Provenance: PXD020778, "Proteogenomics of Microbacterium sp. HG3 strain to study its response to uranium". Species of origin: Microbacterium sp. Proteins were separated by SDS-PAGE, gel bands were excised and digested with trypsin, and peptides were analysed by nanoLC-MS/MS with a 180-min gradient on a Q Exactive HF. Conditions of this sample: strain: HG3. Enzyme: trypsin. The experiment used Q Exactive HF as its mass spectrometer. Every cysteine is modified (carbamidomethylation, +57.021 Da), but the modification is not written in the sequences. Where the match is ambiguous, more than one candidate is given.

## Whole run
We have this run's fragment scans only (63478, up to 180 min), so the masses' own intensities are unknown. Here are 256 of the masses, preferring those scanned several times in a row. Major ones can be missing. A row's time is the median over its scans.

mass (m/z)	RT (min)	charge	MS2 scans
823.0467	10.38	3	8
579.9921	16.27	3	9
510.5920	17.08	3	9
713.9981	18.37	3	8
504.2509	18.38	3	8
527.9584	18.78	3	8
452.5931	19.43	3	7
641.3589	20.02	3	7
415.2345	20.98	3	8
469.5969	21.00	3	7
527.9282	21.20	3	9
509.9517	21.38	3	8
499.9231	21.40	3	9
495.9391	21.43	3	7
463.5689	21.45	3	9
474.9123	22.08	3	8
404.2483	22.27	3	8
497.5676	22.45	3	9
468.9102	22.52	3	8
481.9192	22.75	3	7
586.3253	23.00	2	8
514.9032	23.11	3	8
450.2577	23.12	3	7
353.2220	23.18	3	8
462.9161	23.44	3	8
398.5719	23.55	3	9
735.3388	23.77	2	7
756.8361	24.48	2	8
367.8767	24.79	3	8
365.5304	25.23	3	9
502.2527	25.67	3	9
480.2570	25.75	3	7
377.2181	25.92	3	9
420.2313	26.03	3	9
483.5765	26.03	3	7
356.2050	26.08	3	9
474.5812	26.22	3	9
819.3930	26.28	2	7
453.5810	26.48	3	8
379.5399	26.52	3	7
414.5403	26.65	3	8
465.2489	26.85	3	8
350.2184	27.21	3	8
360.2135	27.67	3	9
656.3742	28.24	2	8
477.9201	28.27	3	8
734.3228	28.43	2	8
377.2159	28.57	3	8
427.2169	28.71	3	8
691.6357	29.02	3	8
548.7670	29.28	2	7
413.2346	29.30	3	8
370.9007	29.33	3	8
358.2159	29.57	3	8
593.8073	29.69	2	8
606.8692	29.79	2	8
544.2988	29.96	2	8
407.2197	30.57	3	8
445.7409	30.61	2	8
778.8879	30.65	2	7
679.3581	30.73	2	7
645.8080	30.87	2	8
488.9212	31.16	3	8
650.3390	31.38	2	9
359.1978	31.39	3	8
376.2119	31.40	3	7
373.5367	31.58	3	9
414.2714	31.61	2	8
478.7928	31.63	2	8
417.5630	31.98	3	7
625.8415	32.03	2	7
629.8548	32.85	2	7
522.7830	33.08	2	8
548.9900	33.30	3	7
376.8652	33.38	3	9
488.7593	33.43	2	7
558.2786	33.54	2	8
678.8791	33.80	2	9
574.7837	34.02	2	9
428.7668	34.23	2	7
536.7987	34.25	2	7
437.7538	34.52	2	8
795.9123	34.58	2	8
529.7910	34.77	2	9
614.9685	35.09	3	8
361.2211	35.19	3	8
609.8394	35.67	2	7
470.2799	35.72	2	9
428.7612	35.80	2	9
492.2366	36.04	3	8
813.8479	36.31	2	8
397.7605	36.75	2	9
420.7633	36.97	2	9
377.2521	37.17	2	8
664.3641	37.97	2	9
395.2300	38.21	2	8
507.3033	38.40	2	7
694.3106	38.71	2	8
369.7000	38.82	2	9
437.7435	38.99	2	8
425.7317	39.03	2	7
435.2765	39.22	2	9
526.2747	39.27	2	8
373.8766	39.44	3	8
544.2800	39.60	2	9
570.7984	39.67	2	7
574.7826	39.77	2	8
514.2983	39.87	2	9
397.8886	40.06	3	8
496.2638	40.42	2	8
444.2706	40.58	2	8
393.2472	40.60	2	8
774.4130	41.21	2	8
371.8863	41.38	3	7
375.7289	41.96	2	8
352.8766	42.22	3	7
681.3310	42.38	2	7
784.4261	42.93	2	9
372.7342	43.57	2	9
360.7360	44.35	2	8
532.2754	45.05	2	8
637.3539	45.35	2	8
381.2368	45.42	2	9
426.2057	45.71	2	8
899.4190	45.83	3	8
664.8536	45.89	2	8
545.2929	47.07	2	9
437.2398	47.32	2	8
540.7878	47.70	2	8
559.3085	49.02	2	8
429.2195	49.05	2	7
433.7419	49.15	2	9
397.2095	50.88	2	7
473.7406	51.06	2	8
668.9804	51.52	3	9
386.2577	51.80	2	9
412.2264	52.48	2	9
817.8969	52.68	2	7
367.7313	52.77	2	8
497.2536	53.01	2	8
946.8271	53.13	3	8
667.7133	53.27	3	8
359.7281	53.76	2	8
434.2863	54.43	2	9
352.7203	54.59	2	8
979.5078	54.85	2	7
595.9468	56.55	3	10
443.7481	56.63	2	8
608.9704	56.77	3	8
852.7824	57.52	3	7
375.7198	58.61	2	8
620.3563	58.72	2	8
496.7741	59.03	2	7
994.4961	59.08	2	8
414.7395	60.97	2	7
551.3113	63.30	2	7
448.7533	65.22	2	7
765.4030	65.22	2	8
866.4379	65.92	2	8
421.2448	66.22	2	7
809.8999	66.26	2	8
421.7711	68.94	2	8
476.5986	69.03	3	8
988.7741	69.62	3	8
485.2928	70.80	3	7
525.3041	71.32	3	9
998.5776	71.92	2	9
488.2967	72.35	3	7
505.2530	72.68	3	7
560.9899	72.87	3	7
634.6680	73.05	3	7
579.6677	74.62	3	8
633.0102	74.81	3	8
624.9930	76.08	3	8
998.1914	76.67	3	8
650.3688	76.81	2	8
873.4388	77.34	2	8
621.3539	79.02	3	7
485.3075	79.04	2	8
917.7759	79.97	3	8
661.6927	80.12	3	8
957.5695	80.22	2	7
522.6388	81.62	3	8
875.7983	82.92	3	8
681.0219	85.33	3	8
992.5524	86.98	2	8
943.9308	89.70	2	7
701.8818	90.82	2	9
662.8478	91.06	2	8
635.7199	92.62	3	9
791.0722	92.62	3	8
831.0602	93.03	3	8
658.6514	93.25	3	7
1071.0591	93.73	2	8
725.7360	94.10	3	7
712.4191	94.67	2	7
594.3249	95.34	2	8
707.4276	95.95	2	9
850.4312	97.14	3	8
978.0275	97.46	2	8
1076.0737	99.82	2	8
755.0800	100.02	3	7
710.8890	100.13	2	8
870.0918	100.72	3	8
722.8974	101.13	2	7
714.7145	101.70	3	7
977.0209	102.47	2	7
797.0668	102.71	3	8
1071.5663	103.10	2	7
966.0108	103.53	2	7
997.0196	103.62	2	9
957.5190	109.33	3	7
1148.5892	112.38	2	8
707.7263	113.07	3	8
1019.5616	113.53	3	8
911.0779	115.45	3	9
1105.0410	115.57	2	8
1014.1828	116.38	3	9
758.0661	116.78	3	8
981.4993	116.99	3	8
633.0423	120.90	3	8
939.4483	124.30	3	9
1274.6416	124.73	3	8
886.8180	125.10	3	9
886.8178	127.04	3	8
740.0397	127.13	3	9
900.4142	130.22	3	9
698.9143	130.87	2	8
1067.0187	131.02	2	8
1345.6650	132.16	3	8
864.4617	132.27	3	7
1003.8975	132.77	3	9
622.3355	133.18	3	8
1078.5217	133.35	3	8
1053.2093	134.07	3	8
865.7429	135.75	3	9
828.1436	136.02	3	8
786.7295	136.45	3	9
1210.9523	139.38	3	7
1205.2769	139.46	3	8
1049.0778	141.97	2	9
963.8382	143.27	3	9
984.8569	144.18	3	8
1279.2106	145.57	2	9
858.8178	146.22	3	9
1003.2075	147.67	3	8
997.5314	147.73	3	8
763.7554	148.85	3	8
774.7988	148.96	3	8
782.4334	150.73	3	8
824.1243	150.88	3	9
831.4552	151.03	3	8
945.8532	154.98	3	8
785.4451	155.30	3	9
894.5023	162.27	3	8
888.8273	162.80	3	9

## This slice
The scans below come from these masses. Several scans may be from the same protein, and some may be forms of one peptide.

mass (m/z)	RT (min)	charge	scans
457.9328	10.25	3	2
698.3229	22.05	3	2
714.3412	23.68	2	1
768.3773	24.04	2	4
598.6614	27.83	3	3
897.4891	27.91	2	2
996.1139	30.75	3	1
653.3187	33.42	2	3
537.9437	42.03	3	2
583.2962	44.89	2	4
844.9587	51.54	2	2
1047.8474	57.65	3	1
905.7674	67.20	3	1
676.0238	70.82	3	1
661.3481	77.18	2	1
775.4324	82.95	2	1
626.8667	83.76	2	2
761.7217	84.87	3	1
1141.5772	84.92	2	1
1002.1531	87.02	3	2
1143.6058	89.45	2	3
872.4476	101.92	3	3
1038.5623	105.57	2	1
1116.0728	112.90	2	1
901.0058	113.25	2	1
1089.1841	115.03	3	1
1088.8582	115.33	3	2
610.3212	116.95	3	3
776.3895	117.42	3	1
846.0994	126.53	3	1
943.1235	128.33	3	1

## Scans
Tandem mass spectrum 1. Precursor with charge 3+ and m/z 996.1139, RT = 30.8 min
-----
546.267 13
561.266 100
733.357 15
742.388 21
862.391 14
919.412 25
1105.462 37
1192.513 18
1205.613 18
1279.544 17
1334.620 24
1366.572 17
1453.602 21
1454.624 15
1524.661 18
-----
Call: RNSSTPVGSTFAEGAASSSSGEGETAPSSDR (90%)
Fragment matches:
546.27 b5
561.27 y5
733.36 y7
742.39 b7
862.39 y8
919.41 y9
1105.46 y11
1192.51 y12
1205.61 b12
1279.54 y13
1334.62 b13
1366.57 y14
1453.60 y15
1524.66 y16

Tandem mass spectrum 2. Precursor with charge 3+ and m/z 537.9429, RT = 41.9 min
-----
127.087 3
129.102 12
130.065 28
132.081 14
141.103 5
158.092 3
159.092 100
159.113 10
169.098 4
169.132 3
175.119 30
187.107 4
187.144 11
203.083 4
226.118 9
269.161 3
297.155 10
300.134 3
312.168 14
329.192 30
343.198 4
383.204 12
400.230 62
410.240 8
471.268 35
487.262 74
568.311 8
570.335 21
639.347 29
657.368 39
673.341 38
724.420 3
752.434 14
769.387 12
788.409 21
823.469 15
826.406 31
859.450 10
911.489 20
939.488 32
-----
Call: LTGREPDGLWSAPGR (90%)
Protein: Galactokinase (galK, A0AAD3X2T3, Microbacterium maritypicum)
Fragment matches:
141.10 int AP-28
158.09 y1-17
159.09 immonium W
169.10 int AP
175.12 y1
187.14 a2
226.12 int APG
312.17 y3-17
329.19 y3
383.20 y4-17
400.23 y4
487.26 y5
673.34 y6
769.39 b7
826.41 b8
911.49 a9
939.49 b9
Probably co-isolated: KDVPAGALAMSVAPQR (3+), giving b3 343.20, y4 471.27, b6 568.31, y5 570.34, b7 639.35, y6 657.37, b8 752.43, y7 788.41, b9 823.47, y8 859.45

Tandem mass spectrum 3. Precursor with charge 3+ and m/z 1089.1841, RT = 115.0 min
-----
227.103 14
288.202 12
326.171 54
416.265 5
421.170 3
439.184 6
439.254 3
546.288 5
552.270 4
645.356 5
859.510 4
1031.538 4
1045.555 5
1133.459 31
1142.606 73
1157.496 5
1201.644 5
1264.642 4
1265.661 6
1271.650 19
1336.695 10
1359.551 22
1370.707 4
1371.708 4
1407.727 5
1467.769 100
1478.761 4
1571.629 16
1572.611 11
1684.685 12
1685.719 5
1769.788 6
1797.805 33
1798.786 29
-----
Call: SDADDYRYFPEPDLLPVEPSAELVEELR with an M+1 precursor (35%); another sequence or form (65%)
Fragment matches:
227.10 int PE
288.20 y2
326.17 int PDL
439.18 int PEPD
439.25 int PDLL
546.29 y4
552.27 int PEPDL
645.36 y5
1045.56 y9
1133.46 b9
1142.61 y10
1271.65 y11
1359.55 b11
1370.71 y12
1371.71 y12 iso1
1467.77 y13
1571.63 b13
1797.81 b15

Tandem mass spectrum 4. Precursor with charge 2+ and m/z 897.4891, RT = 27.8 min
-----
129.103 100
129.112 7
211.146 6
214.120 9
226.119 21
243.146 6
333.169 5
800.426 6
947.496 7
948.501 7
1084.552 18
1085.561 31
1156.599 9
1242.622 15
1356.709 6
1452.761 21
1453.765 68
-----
Call: VNKPLSAHFEAAGVTPR (90%)
Fragment matches:
129.11 immonium R
214.12 b2
800.43 y8
947.50 y9
948.50 y9 iso1
1084.55 y10
1242.62 y12
1452.76 y14

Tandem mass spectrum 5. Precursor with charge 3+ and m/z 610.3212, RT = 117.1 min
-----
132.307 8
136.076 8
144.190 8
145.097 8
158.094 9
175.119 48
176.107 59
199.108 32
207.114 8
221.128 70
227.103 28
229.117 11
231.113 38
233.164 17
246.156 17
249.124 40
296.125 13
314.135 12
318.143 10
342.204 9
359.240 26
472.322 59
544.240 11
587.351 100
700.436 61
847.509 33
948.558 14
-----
Call: FTATPESFTFIDLIAR (99%)
Fragment matches:
158.09 y1-17
175.12 y1
199.11 int TP
221.13 a2
227.10 int PE
229.12 int ID
231.11 b2-18
246.16 y2
249.12 b2
296.13 int PES-18
314.14 int PES
342.20 y6-17(2+)
359.24 y3
472.32 y4
587.35 y5
700.44 y6
847.51 y7
948.56 y8

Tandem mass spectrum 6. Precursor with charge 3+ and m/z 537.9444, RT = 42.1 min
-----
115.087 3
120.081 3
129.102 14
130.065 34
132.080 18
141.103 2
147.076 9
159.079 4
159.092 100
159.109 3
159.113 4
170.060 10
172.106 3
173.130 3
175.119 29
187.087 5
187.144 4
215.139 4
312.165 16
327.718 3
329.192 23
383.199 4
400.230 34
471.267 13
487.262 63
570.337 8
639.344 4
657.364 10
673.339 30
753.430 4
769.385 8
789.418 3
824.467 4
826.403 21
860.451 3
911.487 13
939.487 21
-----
The same precursor as scan 2 and at about the same time. Recurring here: that scan's b7, b8, b9, y1, y3, y4, y5 and y6.
Call: LTGREPDGLWSAPGR (99%)
Protein: Galactokinase (galK, A0AAD3X2T3, Microbacterium maritypicum)
Fragment matches:
159.09 immonium W
175.12 y1
187.14 a2
215.14 b2
312.17 y3-17
329.19 y3
383.20 y4-17
400.23 y4
487.26 y5
673.34 y6
769.39 b7
826.40 b8
911.49 a9
939.49 b9
Probably co-isolated: KDVPAGALAMSVAPQR (3+), giving y4 471.27, y5 570.34, b7 639.34, y6 657.36

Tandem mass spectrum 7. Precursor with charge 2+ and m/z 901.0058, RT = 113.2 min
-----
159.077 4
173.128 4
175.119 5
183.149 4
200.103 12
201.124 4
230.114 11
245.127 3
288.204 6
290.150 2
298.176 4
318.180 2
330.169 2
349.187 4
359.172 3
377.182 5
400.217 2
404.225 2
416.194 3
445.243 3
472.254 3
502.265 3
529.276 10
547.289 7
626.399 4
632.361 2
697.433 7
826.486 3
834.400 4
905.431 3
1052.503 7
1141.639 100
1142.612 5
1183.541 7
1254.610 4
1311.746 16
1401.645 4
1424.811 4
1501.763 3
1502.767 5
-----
Call: SAAFLGIPFAEAPIGALR (99%)
Fragment matches:
159.08 b2
175.12 y1
230.11 b3
245.13 int PF
288.20 y2
290.15 int AAF
318.18 int FLG
349.19 a4
359.17 b4-18
377.18 b4
472.25 b5-18
529.28 b6-18
547.29 b6
626.40 y6
697.43 y7
826.49 y8
1141.64 y11
1311.75 y13

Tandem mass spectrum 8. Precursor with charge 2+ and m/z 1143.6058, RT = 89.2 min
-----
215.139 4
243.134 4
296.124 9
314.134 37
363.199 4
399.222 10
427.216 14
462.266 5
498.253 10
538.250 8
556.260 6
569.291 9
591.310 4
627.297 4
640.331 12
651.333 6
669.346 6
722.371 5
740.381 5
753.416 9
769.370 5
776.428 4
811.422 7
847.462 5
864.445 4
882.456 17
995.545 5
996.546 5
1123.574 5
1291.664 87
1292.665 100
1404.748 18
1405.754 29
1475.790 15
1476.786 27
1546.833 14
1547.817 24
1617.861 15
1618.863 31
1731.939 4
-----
Call: ELPTDIAAALPAFEAGKEVSTR (99%)
Fragment matches:
215.14 a2
243.13 b2
296.12 int PTD-18
314.13 int PTD
363.20 y3
427.22 int LPTD
462.27 y4
498.25 int PTDIA
538.25 b5-18
556.26 b5
569.29 int PTDIAA
591.31 y5
651.33 b6-18
669.35 b6
722.37 b7-18
740.38 b7
776.43 y7
811.42 b8
847.46 y8
864.45 b9-18
882.46 b9
995.55 b10
996.55 b10 iso1
1123.57 y10
1291.66 y12
1292.67 y12 iso1
1404.75 y13
1405.75 y13 iso1
1475.79 y14
1546.83 y15
1617.86 y16

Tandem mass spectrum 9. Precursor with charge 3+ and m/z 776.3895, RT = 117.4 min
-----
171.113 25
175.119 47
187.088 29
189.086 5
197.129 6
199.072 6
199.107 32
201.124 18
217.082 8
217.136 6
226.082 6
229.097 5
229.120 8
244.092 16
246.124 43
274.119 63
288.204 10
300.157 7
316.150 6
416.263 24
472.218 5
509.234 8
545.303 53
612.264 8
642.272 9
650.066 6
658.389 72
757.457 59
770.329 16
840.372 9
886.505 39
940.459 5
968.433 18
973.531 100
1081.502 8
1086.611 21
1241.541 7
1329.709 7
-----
Call: SWPTPDGGSIDQLSEVIEQIR (99%)
Protein: Thymidylate synthase (NMQ05_10325, A0ACD4B214, Microbacterium maritypicum)
Fragment matches:
171.11 int PT-28
175.12 y1
189.09 int SE-28
199.07 int SE-18
199.11 int PT
201.12 int SI
217.08 int SE
229.12 int ID
244.09 int DQ
246.12 a2
274.12 b2
288.20 y2
316.15 int SID
416.26 y3
472.22 b4
545.30 y4
658.39 y5
757.46 y6
886.51 y7
973.53 y8
1086.61 y9
1241.54 b12
1329.71 y11

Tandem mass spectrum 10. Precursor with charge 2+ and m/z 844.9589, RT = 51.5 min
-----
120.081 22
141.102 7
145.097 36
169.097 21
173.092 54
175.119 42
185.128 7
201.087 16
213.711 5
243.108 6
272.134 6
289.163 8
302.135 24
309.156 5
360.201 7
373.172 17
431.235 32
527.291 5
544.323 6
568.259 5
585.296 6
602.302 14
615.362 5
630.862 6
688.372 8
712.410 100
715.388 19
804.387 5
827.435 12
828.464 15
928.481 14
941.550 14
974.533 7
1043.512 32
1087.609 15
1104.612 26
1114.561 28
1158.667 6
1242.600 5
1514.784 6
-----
Call: LAEDRYLIIANAGNR (99%)
Fragment matches:
175.12 y1
185.13 b2
243.11 int NAG
272.13 y2-17
289.16 y2
431.24 b7(2+)
585.30 b5
602.30 y6
630.86 y11(2+)
688.37 y12(2+)
715.39 y7
828.46 y8
941.55 y9
974.53 b8
1087.61 b9
1104.61 y10
1158.67 b10
1514.78 b14
Probably co-isolated: TAEAPAGTTTGFANQADTDPAIAANR (3+), giving b2 173.09, b3 302.14, y3 360.20, b4 373.17, y5 544.32, y7 712.41, y8 827.44, y9 928.48, y10 1043.51, y12 1242.60

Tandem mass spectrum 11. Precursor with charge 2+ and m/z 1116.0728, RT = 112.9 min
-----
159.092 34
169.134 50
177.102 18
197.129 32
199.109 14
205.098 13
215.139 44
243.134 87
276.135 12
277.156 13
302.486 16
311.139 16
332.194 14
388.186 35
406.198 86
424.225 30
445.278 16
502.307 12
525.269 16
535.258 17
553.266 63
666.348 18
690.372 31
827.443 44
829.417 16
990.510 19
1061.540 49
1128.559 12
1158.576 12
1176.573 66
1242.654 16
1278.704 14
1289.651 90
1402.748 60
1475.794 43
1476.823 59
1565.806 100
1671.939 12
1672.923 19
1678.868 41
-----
Call: ELYFIYLLDAYHSTGIGQK (99%)
Fragment matches:
215.14 a2
243.13 b2
277.16 int LY
311.14 int YF
332.19 y3
388.19 b3-18
406.20 b3
424.23 int LYF
445.28 y4
502.31 y5
525.27 a4
535.26 b4-18
553.27 b4
666.35 b5
690.37 y7
827.44 y8
829.42 b6
990.51 y9
1061.54 y10
1158.58 y11-18
1176.57 y11
1289.65 y12
1402.75 y13
1565.81 y14
1678.87 y15

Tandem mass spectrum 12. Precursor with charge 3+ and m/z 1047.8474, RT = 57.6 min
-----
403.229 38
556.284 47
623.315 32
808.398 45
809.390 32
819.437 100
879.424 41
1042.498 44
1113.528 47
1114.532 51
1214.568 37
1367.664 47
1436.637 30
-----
Call: RAAAADGHADALFVTSTAAQTAYAGGAGYNAAK with an M+2 precursor (90%)
Fragment matches:
403.23 y4
556.28 b6
623.32 y6
808.40 y9
879.42 y10
1042.50 y11
1113.53 y12
1114.53 y12 iso1
1214.57 y13

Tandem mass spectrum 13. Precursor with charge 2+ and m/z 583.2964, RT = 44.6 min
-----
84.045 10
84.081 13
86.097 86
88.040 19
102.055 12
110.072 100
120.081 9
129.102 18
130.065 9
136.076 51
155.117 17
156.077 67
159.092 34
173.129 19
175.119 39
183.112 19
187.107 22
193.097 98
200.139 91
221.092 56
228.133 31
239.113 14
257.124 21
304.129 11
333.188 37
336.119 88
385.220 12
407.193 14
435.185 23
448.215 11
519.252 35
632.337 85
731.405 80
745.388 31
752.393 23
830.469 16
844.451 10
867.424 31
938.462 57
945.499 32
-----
Call: GYDVVIADSAR (99%)
Fragment matches:
86.10 immonium L/I
88.04 immonium D
136.08 immonium Y
175.12 y1
193.10 a2
221.09 b2
333.19 y3
336.12 b3
407.19 a4
435.19 b4
448.22 y4
519.25 y5
632.34 y6
731.41 y7
830.47 y8
945.50 y9

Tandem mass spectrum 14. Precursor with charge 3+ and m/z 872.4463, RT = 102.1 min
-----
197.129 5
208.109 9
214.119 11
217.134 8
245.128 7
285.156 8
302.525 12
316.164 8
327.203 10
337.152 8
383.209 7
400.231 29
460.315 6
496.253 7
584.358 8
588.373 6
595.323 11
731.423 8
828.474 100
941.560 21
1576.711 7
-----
Call: VNLIGEHTDYNDGFVLPFAIPQR (90%)
Protein: Galactokinase (galK, A0AAD3X2T3, Microbacterium maritypicum)
Fragment matches:
214.12 b2
217.13 int PF-28
245.13 int PF
316.16 int PFA
327.20 b3
383.21 y3-17
400.23 y3
584.36 y5
731.42 y6
828.47 y7
941.56 y8

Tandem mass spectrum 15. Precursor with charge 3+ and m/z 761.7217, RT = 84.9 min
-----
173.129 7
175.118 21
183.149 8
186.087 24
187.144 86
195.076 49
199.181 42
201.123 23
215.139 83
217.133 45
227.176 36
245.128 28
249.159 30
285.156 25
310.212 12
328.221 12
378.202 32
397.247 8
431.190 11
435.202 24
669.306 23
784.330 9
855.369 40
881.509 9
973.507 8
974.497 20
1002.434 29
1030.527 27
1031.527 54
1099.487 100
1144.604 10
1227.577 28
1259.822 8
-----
Call: ILTVTSVGGAVGQPFADAYCGAK with an M+1 precursor (90%)
Protein: SDR family NAD(P)-dependent oxidoreductase (NMQ05_15490, A0ACD4B519, Microbacterium maritypicum)
Fragment matches:
186.09 int GGA
199.18 a2
201.12 y2-17
227.18 b2
285.16 int VGQ
310.21 b3-18
328.22 b3
431.19 int PFAD
435.20 y4
669.31 y6
784.33 y7
855.37 y8
881.51 b10-18
1002.43 y9
1099.49 y10

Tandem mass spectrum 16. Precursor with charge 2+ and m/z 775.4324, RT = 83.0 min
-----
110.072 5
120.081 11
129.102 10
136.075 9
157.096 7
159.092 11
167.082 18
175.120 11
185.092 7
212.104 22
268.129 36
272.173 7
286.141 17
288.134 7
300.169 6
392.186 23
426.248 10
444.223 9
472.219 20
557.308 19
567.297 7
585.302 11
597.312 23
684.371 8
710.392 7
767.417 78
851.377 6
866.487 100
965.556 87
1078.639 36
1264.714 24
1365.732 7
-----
Call: PSTWLVVGLGNPGPR (90%)
Fragment matches:
157.10 a2
159.09 immonium W
167.08 b2-18
175.12 y1
185.09 b2
212.10 int NP
268.13 b3-18
272.17 y2
286.14 b3
288.13 int TW
300.17 int WL
426.25 y4
444.22 a4
472.22 b4
557.31 a5
567.30 b5-18
585.30 b5
597.31 y6
684.37 b6
710.39 y7
767.42 y8
866.49 y9
965.56 y10
1078.64 y11
1264.71 y12

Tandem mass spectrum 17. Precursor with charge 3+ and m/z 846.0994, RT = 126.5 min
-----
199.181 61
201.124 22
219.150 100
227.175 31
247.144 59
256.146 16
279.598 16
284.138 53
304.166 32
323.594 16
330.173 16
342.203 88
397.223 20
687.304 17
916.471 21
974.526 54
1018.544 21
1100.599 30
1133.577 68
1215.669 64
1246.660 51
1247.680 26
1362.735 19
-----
Call: FVGVSLADTDGGAVLDFTRPWIAAG with an M+1 precursor (60%); another sequence or form (40%)
Fragment matches:
219.15 a2
247.14 b2
304.17 b3
397.22 int PWI
1018.54 y9
1133.58 y10
1246.66 y11

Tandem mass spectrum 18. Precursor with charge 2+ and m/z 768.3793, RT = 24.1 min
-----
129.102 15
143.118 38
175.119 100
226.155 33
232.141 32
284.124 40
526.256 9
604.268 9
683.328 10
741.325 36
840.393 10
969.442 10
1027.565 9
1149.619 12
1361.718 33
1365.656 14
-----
Call: AVPGEIEVHEQDGR (99%)
Fragment matches:
143.12 a2
175.12 y1
232.14 y2
284.12 int PGE
604.27 y5
683.33 y12(2+)
741.33 y6
840.39 y7
969.44 y8
1365.66 y12

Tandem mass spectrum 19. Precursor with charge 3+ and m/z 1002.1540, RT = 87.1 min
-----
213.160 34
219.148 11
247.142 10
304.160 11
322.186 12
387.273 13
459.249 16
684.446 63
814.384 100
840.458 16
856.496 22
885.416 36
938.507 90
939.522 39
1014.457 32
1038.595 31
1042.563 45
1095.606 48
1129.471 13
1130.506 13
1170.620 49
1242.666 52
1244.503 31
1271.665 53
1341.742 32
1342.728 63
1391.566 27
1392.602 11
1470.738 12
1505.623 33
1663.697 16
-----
Call: VILDRNEVVGFVSANFDDEAPEEHFR (99%)
Fragment matches:
213.16 b2
219.15 int FV-28
247.14 int FV
322.19 y2
459.25 y3
814.38 y6
840.46 b7
885.42 y7
939.52 b8
1014.46 y8
1038.60 b9
1095.61 b10
1129.47 y9
1242.67 b11
1244.50 y10
1341.74 b12
1391.57 y11
1505.62 y12
1663.70 y14

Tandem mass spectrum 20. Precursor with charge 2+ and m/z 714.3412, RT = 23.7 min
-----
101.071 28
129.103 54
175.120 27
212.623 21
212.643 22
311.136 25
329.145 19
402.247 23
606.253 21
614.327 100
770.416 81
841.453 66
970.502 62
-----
Call: EAQEEAGVPDGAVR (99%)
Protein: NTP pyrophosphohydrolase (MLI01_30740, A0A4Y4BBI0, Microbacterium maritypicum)
Fragment matches:
101.07 immonium Q
175.12 y1
311.14 b3-18
329.15 b3
402.25 y4
614.33 y6
770.42 y8
841.45 y9
970.50 y10

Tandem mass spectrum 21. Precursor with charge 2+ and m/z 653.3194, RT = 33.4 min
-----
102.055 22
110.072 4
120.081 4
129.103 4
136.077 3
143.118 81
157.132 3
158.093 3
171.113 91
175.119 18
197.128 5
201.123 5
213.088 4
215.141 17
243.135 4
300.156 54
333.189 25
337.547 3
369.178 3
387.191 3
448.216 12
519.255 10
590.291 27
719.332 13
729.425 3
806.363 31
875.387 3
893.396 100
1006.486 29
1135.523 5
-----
Call: GLEISSEAADSAR (99%)
Fragment matches:
102.06 immonium E
143.12 a2
158.09 y1-17
171.11 b2
175.12 y1
201.12 int IS
215.14 int LE-28
243.14 int LE
300.16 b3
333.19 y3
448.22 y4
519.26 y5
590.29 y6
719.33 y7
806.36 y8
875.39 y9-18
893.40 y9
1006.49 y10
1135.52 y11

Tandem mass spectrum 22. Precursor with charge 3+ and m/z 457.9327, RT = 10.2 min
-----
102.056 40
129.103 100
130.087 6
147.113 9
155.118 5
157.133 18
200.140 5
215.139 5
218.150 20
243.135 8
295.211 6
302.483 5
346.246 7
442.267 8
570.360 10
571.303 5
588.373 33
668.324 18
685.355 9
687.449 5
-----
Call: KALEENVELKAK (99%)
Protein: DivIVA domain-containing protein (NMQ05_07210, A0ACD4B9V8, Microbacterium maritypicum)
Fragment matches:
102.06 immonium E
129.10 y1-18
130.09 y1-17
147.11 y1
200.14 b2
215.14 int LE-28
218.15 y2
243.14 int LE
295.21 b3-18
346.25 y3
442.27 b4
570.36 y5-18
588.37 y5
668.32 b6-17
685.36 b6
687.45 y6

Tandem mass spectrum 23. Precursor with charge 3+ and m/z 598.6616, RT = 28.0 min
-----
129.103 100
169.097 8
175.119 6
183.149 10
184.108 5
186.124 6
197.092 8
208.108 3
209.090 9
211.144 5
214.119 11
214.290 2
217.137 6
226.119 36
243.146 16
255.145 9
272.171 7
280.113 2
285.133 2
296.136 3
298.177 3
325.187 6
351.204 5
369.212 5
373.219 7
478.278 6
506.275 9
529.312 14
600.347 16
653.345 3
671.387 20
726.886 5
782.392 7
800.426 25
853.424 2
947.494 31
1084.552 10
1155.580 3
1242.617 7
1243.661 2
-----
Same neutral mass as scan 4, at another charge and at about the same time. The peaks in common include scan 4's b2, y8, y9, y10 and y12.
Call: VNKPLSAHFEAAGVTPR (99%)
Fragment matches:
175.12 y1
183.15 int PL-28
186.12 a2
197.09 b2-17
211.14 int PL
214.12 b2
243.15 int NK
255.15 y2-17
272.17 y2
285.13 int HF
296.14 int SAH
298.18 int PLS
325.19 b3-17
369.21 int PLSA
373.22 y3
506.28 int PLSAH
529.31 y5
600.35 y6
653.35 int PLSAHF
671.39 y7
726.89 y14(2+)
800.43 y8
947.49 y9
1084.55 y10
1155.58 y11
1242.62 y12

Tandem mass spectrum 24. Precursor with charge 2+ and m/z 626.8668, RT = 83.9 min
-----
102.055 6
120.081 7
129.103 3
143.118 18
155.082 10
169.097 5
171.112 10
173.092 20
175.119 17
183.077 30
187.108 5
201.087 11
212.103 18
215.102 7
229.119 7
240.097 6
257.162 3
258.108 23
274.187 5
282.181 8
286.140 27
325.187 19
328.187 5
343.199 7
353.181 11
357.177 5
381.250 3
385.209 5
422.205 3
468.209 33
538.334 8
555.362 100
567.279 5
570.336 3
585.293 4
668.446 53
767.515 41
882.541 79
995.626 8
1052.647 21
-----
Call: EAGLDVIPAIVR (99%)
Fragment matches:
102.06 a1
143.12 int GL-28
169.10 int PA
171.11 int GL
173.09 a2
175.12 y1
183.08 b2-18
187.11 int DV-28
201.09 b2
215.10 int DV
229.12 int LD
240.10 b3-18
257.16 y2-17
258.11 b3
274.19 y2
282.18 int IPA
286.14 int GLD
328.19 int LDV
353.18 b4-18
357.18 int AGLD
381.25 int VIPA
385.21 int GLDV
468.21 b5-18
538.33 y5-17
555.36 y5
567.28 b6-18
585.29 b6
668.45 y6
767.52 y7
882.54 y8
995.63 y9
1052.65 y10

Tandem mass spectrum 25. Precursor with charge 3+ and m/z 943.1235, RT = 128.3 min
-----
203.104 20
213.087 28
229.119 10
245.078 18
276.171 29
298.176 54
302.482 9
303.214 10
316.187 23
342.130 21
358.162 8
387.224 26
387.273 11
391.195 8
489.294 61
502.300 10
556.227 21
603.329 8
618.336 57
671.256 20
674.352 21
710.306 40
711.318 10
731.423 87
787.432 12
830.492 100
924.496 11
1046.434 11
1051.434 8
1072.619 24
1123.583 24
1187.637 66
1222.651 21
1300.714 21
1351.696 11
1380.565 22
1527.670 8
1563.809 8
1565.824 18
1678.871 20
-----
Call: FKDGFDPDEVDDFLDEIVIEWRK (99%)
Protein: DivIVA domain-containing protein (NMQ05_07210, A0ACD4B9V8, Microbacterium maritypicum)
Fragment matches:
213.09 int DP
229.12 int EV
245.08 int DE
276.17 b2
303.21 y2
342.13 int PDE
358.16 int LDE
391.20 b3
489.29 y3
556.23 int PDEVD
618.34 y4
671.26 int PDEVDD
710.31 b6
731.42 y5
830.49 y6
1051.43 b9
1072.62 y8
1187.64 y9
1300.71 y10
1380.57 b12
Probably co-isolated: TTIAMGEESTEITLEVAQHLGDDLVR (3+), giving b2 203.10, b3 316.19, b4 387.22, y3 387.27, y4 502.30, y7 787.43, y10 1123.58, y11 1222.65, y12 1351.70, y14 1565.82

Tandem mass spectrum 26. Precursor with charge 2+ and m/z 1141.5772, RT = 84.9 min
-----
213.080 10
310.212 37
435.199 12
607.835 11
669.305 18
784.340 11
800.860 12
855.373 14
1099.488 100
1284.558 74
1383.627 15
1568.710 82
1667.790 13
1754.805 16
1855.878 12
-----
Call: ILTVTSVGGAVGQPFADAYCGAK (99%)
Protein: SDR family NAD(P)-dependent oxidoreductase (NMQ05_15490, A0ACD4B519, Microbacterium maritypicum)
Fragment matches:
310.21 b3-18
435.20 y4
669.31 y6
784.34 y7
855.37 y8
1099.49 y10
1284.56 y12
1383.63 y13
1568.71 y16
1667.79 y17
1754.81 y18
1855.88 y19

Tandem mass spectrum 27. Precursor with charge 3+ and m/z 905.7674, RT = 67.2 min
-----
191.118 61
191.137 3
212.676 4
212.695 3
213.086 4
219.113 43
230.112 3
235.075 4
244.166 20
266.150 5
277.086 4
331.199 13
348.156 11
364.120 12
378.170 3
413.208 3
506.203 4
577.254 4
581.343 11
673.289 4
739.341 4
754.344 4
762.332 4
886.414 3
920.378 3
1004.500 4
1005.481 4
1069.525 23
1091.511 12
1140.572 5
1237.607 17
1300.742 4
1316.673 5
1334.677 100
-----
Call: unknown
Some peaks fit a peptide that may have been co-isolated: AFETGAGGAAASM(+15.99)ELPPAPEFDHISPK (3+), giving b2 219.11, y2 244.17, y3 331.20, b3 348.16, y5 581.34, y9 1069.53, y10 1140.57, y12 1334.68

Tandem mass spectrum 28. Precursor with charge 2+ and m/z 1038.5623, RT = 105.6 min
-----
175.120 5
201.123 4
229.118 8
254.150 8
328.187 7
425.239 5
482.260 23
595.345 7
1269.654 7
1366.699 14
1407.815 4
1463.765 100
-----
Call: DIVATLPPPASPAWEVLGSR (90%)
Fragment matches:
175.12 y1
201.12 a2
229.12 b2
328.19 b3
482.26 b5-18
595.35 b6-18
1269.65 y12
1366.70 y13
1463.77 y14

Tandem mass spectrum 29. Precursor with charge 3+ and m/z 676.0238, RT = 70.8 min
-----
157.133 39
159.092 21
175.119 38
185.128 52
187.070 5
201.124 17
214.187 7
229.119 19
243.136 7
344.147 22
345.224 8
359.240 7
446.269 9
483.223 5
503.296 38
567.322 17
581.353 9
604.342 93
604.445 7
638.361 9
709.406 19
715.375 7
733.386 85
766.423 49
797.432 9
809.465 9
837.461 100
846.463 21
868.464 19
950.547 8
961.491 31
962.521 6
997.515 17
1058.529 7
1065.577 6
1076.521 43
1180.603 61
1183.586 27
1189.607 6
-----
Call: RPLAEAAGALDDLETGSALR (99%)
Fragment matches:
175.12 y1
201.12 int LD-28
229.12 int LD
243.14 int LE
344.15 int LDD
359.24 y3
446.27 y4
503.30 y5
567.32 b5
604.34 y6
638.36 b6
709.41 b7
715.38 y7-18
733.39 y7
766.42 b8
809.47 a9
837.46 b9
846.46 y8
950.55 b10
961.49 y9
1058.53 y10-18
1065.58 b11
1076.52 y10
1180.60 b12
1189.61 y11
Probably co-isolated: IAIGGM(+15.99)GEVWEATDHVIGR (3+), giving b2 185.13, y3 345.22, y5 581.35, y7 797.43, y8 868.46, y10 1183.59

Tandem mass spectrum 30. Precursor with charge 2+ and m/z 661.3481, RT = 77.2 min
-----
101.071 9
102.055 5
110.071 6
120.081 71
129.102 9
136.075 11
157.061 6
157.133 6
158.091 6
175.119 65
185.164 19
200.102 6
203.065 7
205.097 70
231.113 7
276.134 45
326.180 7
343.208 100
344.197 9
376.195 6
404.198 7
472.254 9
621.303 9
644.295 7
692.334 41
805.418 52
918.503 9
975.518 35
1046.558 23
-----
Call: FGAAGLLAYDPAR (99%)
Protein: NTP pyrophosphohydrolase (MLI01_30740, A0A4Y4BBI0, Microbacterium maritypicum)
Fragment matches:
120.08 immonium F
136.08 immonium Y
158.09 y1-17
175.12 y1
200.10 int GAA
205.10 b2
276.13 b3
326.18 y3-17
343.21 y3
621.30 y5
692.33 y6
805.42 y7
918.50 y8
975.52 y9
1046.56 y10

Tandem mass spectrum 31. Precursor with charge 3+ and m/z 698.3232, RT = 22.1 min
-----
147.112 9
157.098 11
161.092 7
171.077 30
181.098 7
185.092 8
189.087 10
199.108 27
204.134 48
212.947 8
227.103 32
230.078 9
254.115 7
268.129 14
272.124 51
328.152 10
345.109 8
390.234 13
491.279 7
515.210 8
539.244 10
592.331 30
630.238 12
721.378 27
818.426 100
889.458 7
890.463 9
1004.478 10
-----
Call: STTPTSPSTNDDAPETTSVGK (99%)
Fragment matches:
147.11 y1
157.10 int VG
161.09 a2
171.08 b2-18
181.10 int TP-18
185.09 int SP
189.09 b2
199.11 int TP
204.13 y2
227.10 int PE
230.08 int ND
272.12 b3-18
328.15 int PET
390.23 y4
491.28 y5
515.21 int PSTND
592.33 y6
630.24 int PSTNDD
721.38 y7
818.43 y8
889.46 y9
1004.48 y10

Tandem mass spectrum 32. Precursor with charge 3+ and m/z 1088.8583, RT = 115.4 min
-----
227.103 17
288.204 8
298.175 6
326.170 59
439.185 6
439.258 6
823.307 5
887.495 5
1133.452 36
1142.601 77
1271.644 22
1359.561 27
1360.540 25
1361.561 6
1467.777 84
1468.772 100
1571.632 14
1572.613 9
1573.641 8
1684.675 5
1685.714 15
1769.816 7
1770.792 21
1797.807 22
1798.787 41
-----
Call: SDADDYRYFPEPDLLPVEPSAELVEELR (90%)
Fragment matches:
227.10 int PE
288.20 y2
326.17 int PDL
439.19 int PEPD
439.26 int PDLL
823.31 b7
887.50 y7
1133.45 b9
1142.60 y10
1271.64 y11
1359.56 b11
1467.78 y13
1468.77 y13 iso1
1571.63 b13
1769.82 a15
1797.81 b15

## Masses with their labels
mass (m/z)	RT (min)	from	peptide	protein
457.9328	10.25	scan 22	KALEENVELKAK	DivIVA domain-containing protein (A0ACD4B9V8)
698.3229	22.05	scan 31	STTPTSPSTNDDAPETTSVGK	-
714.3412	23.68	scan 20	EAQEEAGVPDGAVR	NTP pyrophosphohydrolase (A0A4Y4BBI0)
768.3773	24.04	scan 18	AVPGEIEVHEQDGR	-
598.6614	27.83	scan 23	VNKPLSAHFEAAGVTPR	-
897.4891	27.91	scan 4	VNKPLSAHFEAAGVTPR	-
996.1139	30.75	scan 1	RNSSTPVGSTFAEGAASSSSGEGETAPSSDR	-
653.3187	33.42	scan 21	GLEISSEAADSAR	-
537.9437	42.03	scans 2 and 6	LTGREPDGLWSAPGR	galK
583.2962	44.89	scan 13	GYDVVIADSAR	-
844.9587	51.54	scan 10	LAEDRYLIIANAGNR	-
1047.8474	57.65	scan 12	RAAAADGHADALFVTSTAAQTAYAGGAGYNAAK with an M+2 precursor	-
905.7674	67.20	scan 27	not assigned	-
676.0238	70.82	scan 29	RPLAEAAGALDDLETGSALR	-
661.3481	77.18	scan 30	FGAAGLLAYDPAR	NTP pyrophosphohydrolase (A0A4Y4BBI0)
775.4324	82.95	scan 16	PSTWLVVGLGNPGPR	-
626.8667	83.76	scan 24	EAGLDVIPAIVR	-
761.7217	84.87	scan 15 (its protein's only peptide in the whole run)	ILTVTSVGGAVGQPFADAYCGAK with an M+1 precursor	SDR family NAD(P)-dependent oxidoreductase (A0ACD4B519) (rests on one peptide)
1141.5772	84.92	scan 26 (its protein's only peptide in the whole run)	ILTVTSVGGAVGQPFADAYCGAK	SDR family NAD(P)-dependent oxidoreductase (A0ACD4B519) (rests on one peptide)
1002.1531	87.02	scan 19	VILDRNEVVGFVSANFDDEAPEEHFR	-
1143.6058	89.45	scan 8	ELPTDIAAALPAFEAGKEVSTR	-
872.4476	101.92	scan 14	VNLIGEHTDYNDGFVLPFAIPQR	galK
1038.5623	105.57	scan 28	DIVATLPPPASPAWEVLGSR	-
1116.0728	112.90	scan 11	ELYFIYLLDAYHSTGIGQK	-
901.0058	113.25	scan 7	SAAFLGIPFAEAPIGALR	-
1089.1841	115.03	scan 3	SDADDYRYFPEPDLLPVEPSAELVEELR with an M+1 precursor (only a guess)	-
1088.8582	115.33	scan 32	SDADDYRYFPEPDLLPVEPSAELVEELR	-
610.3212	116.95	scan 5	FTATPESFTFIDLIAR	-
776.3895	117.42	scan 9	SWPTPDGGSIDQLSEVIEQIR	Thymidylate synthase (A0ACD4B214)
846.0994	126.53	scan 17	FVGVSLADTDGGAVLDFTRPWIAAG with an M+1 precursor (uncertain)	-
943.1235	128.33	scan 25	FKDGFDPDEVDDFLDEIVIEWRK	DivIVA domain-containing protein (A0ACD4B9V8)

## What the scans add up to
- Scans 2, 6 and 14: 2 peptides of Galactokinase (galK, A0AAD3X2T3, Microbacterium maritypicum). These scans cover residues 14-51 of its 396 residues.
- Scans 20 and 30: 2 peptides of NTP pyrophosphohydrolase (MLI01_30740, A0A4Y4BBI0, Microbacterium maritypicum). These scans cover residues 37-49 and 86-99 of its 301 residues.
- Scans 22 and 25: 2 peptides of DivIVA domain-containing protein (NMQ05_07210, A0ACD4B9V8, Microbacterium maritypicum). These scans cover residues 18-51 of its 198 residues.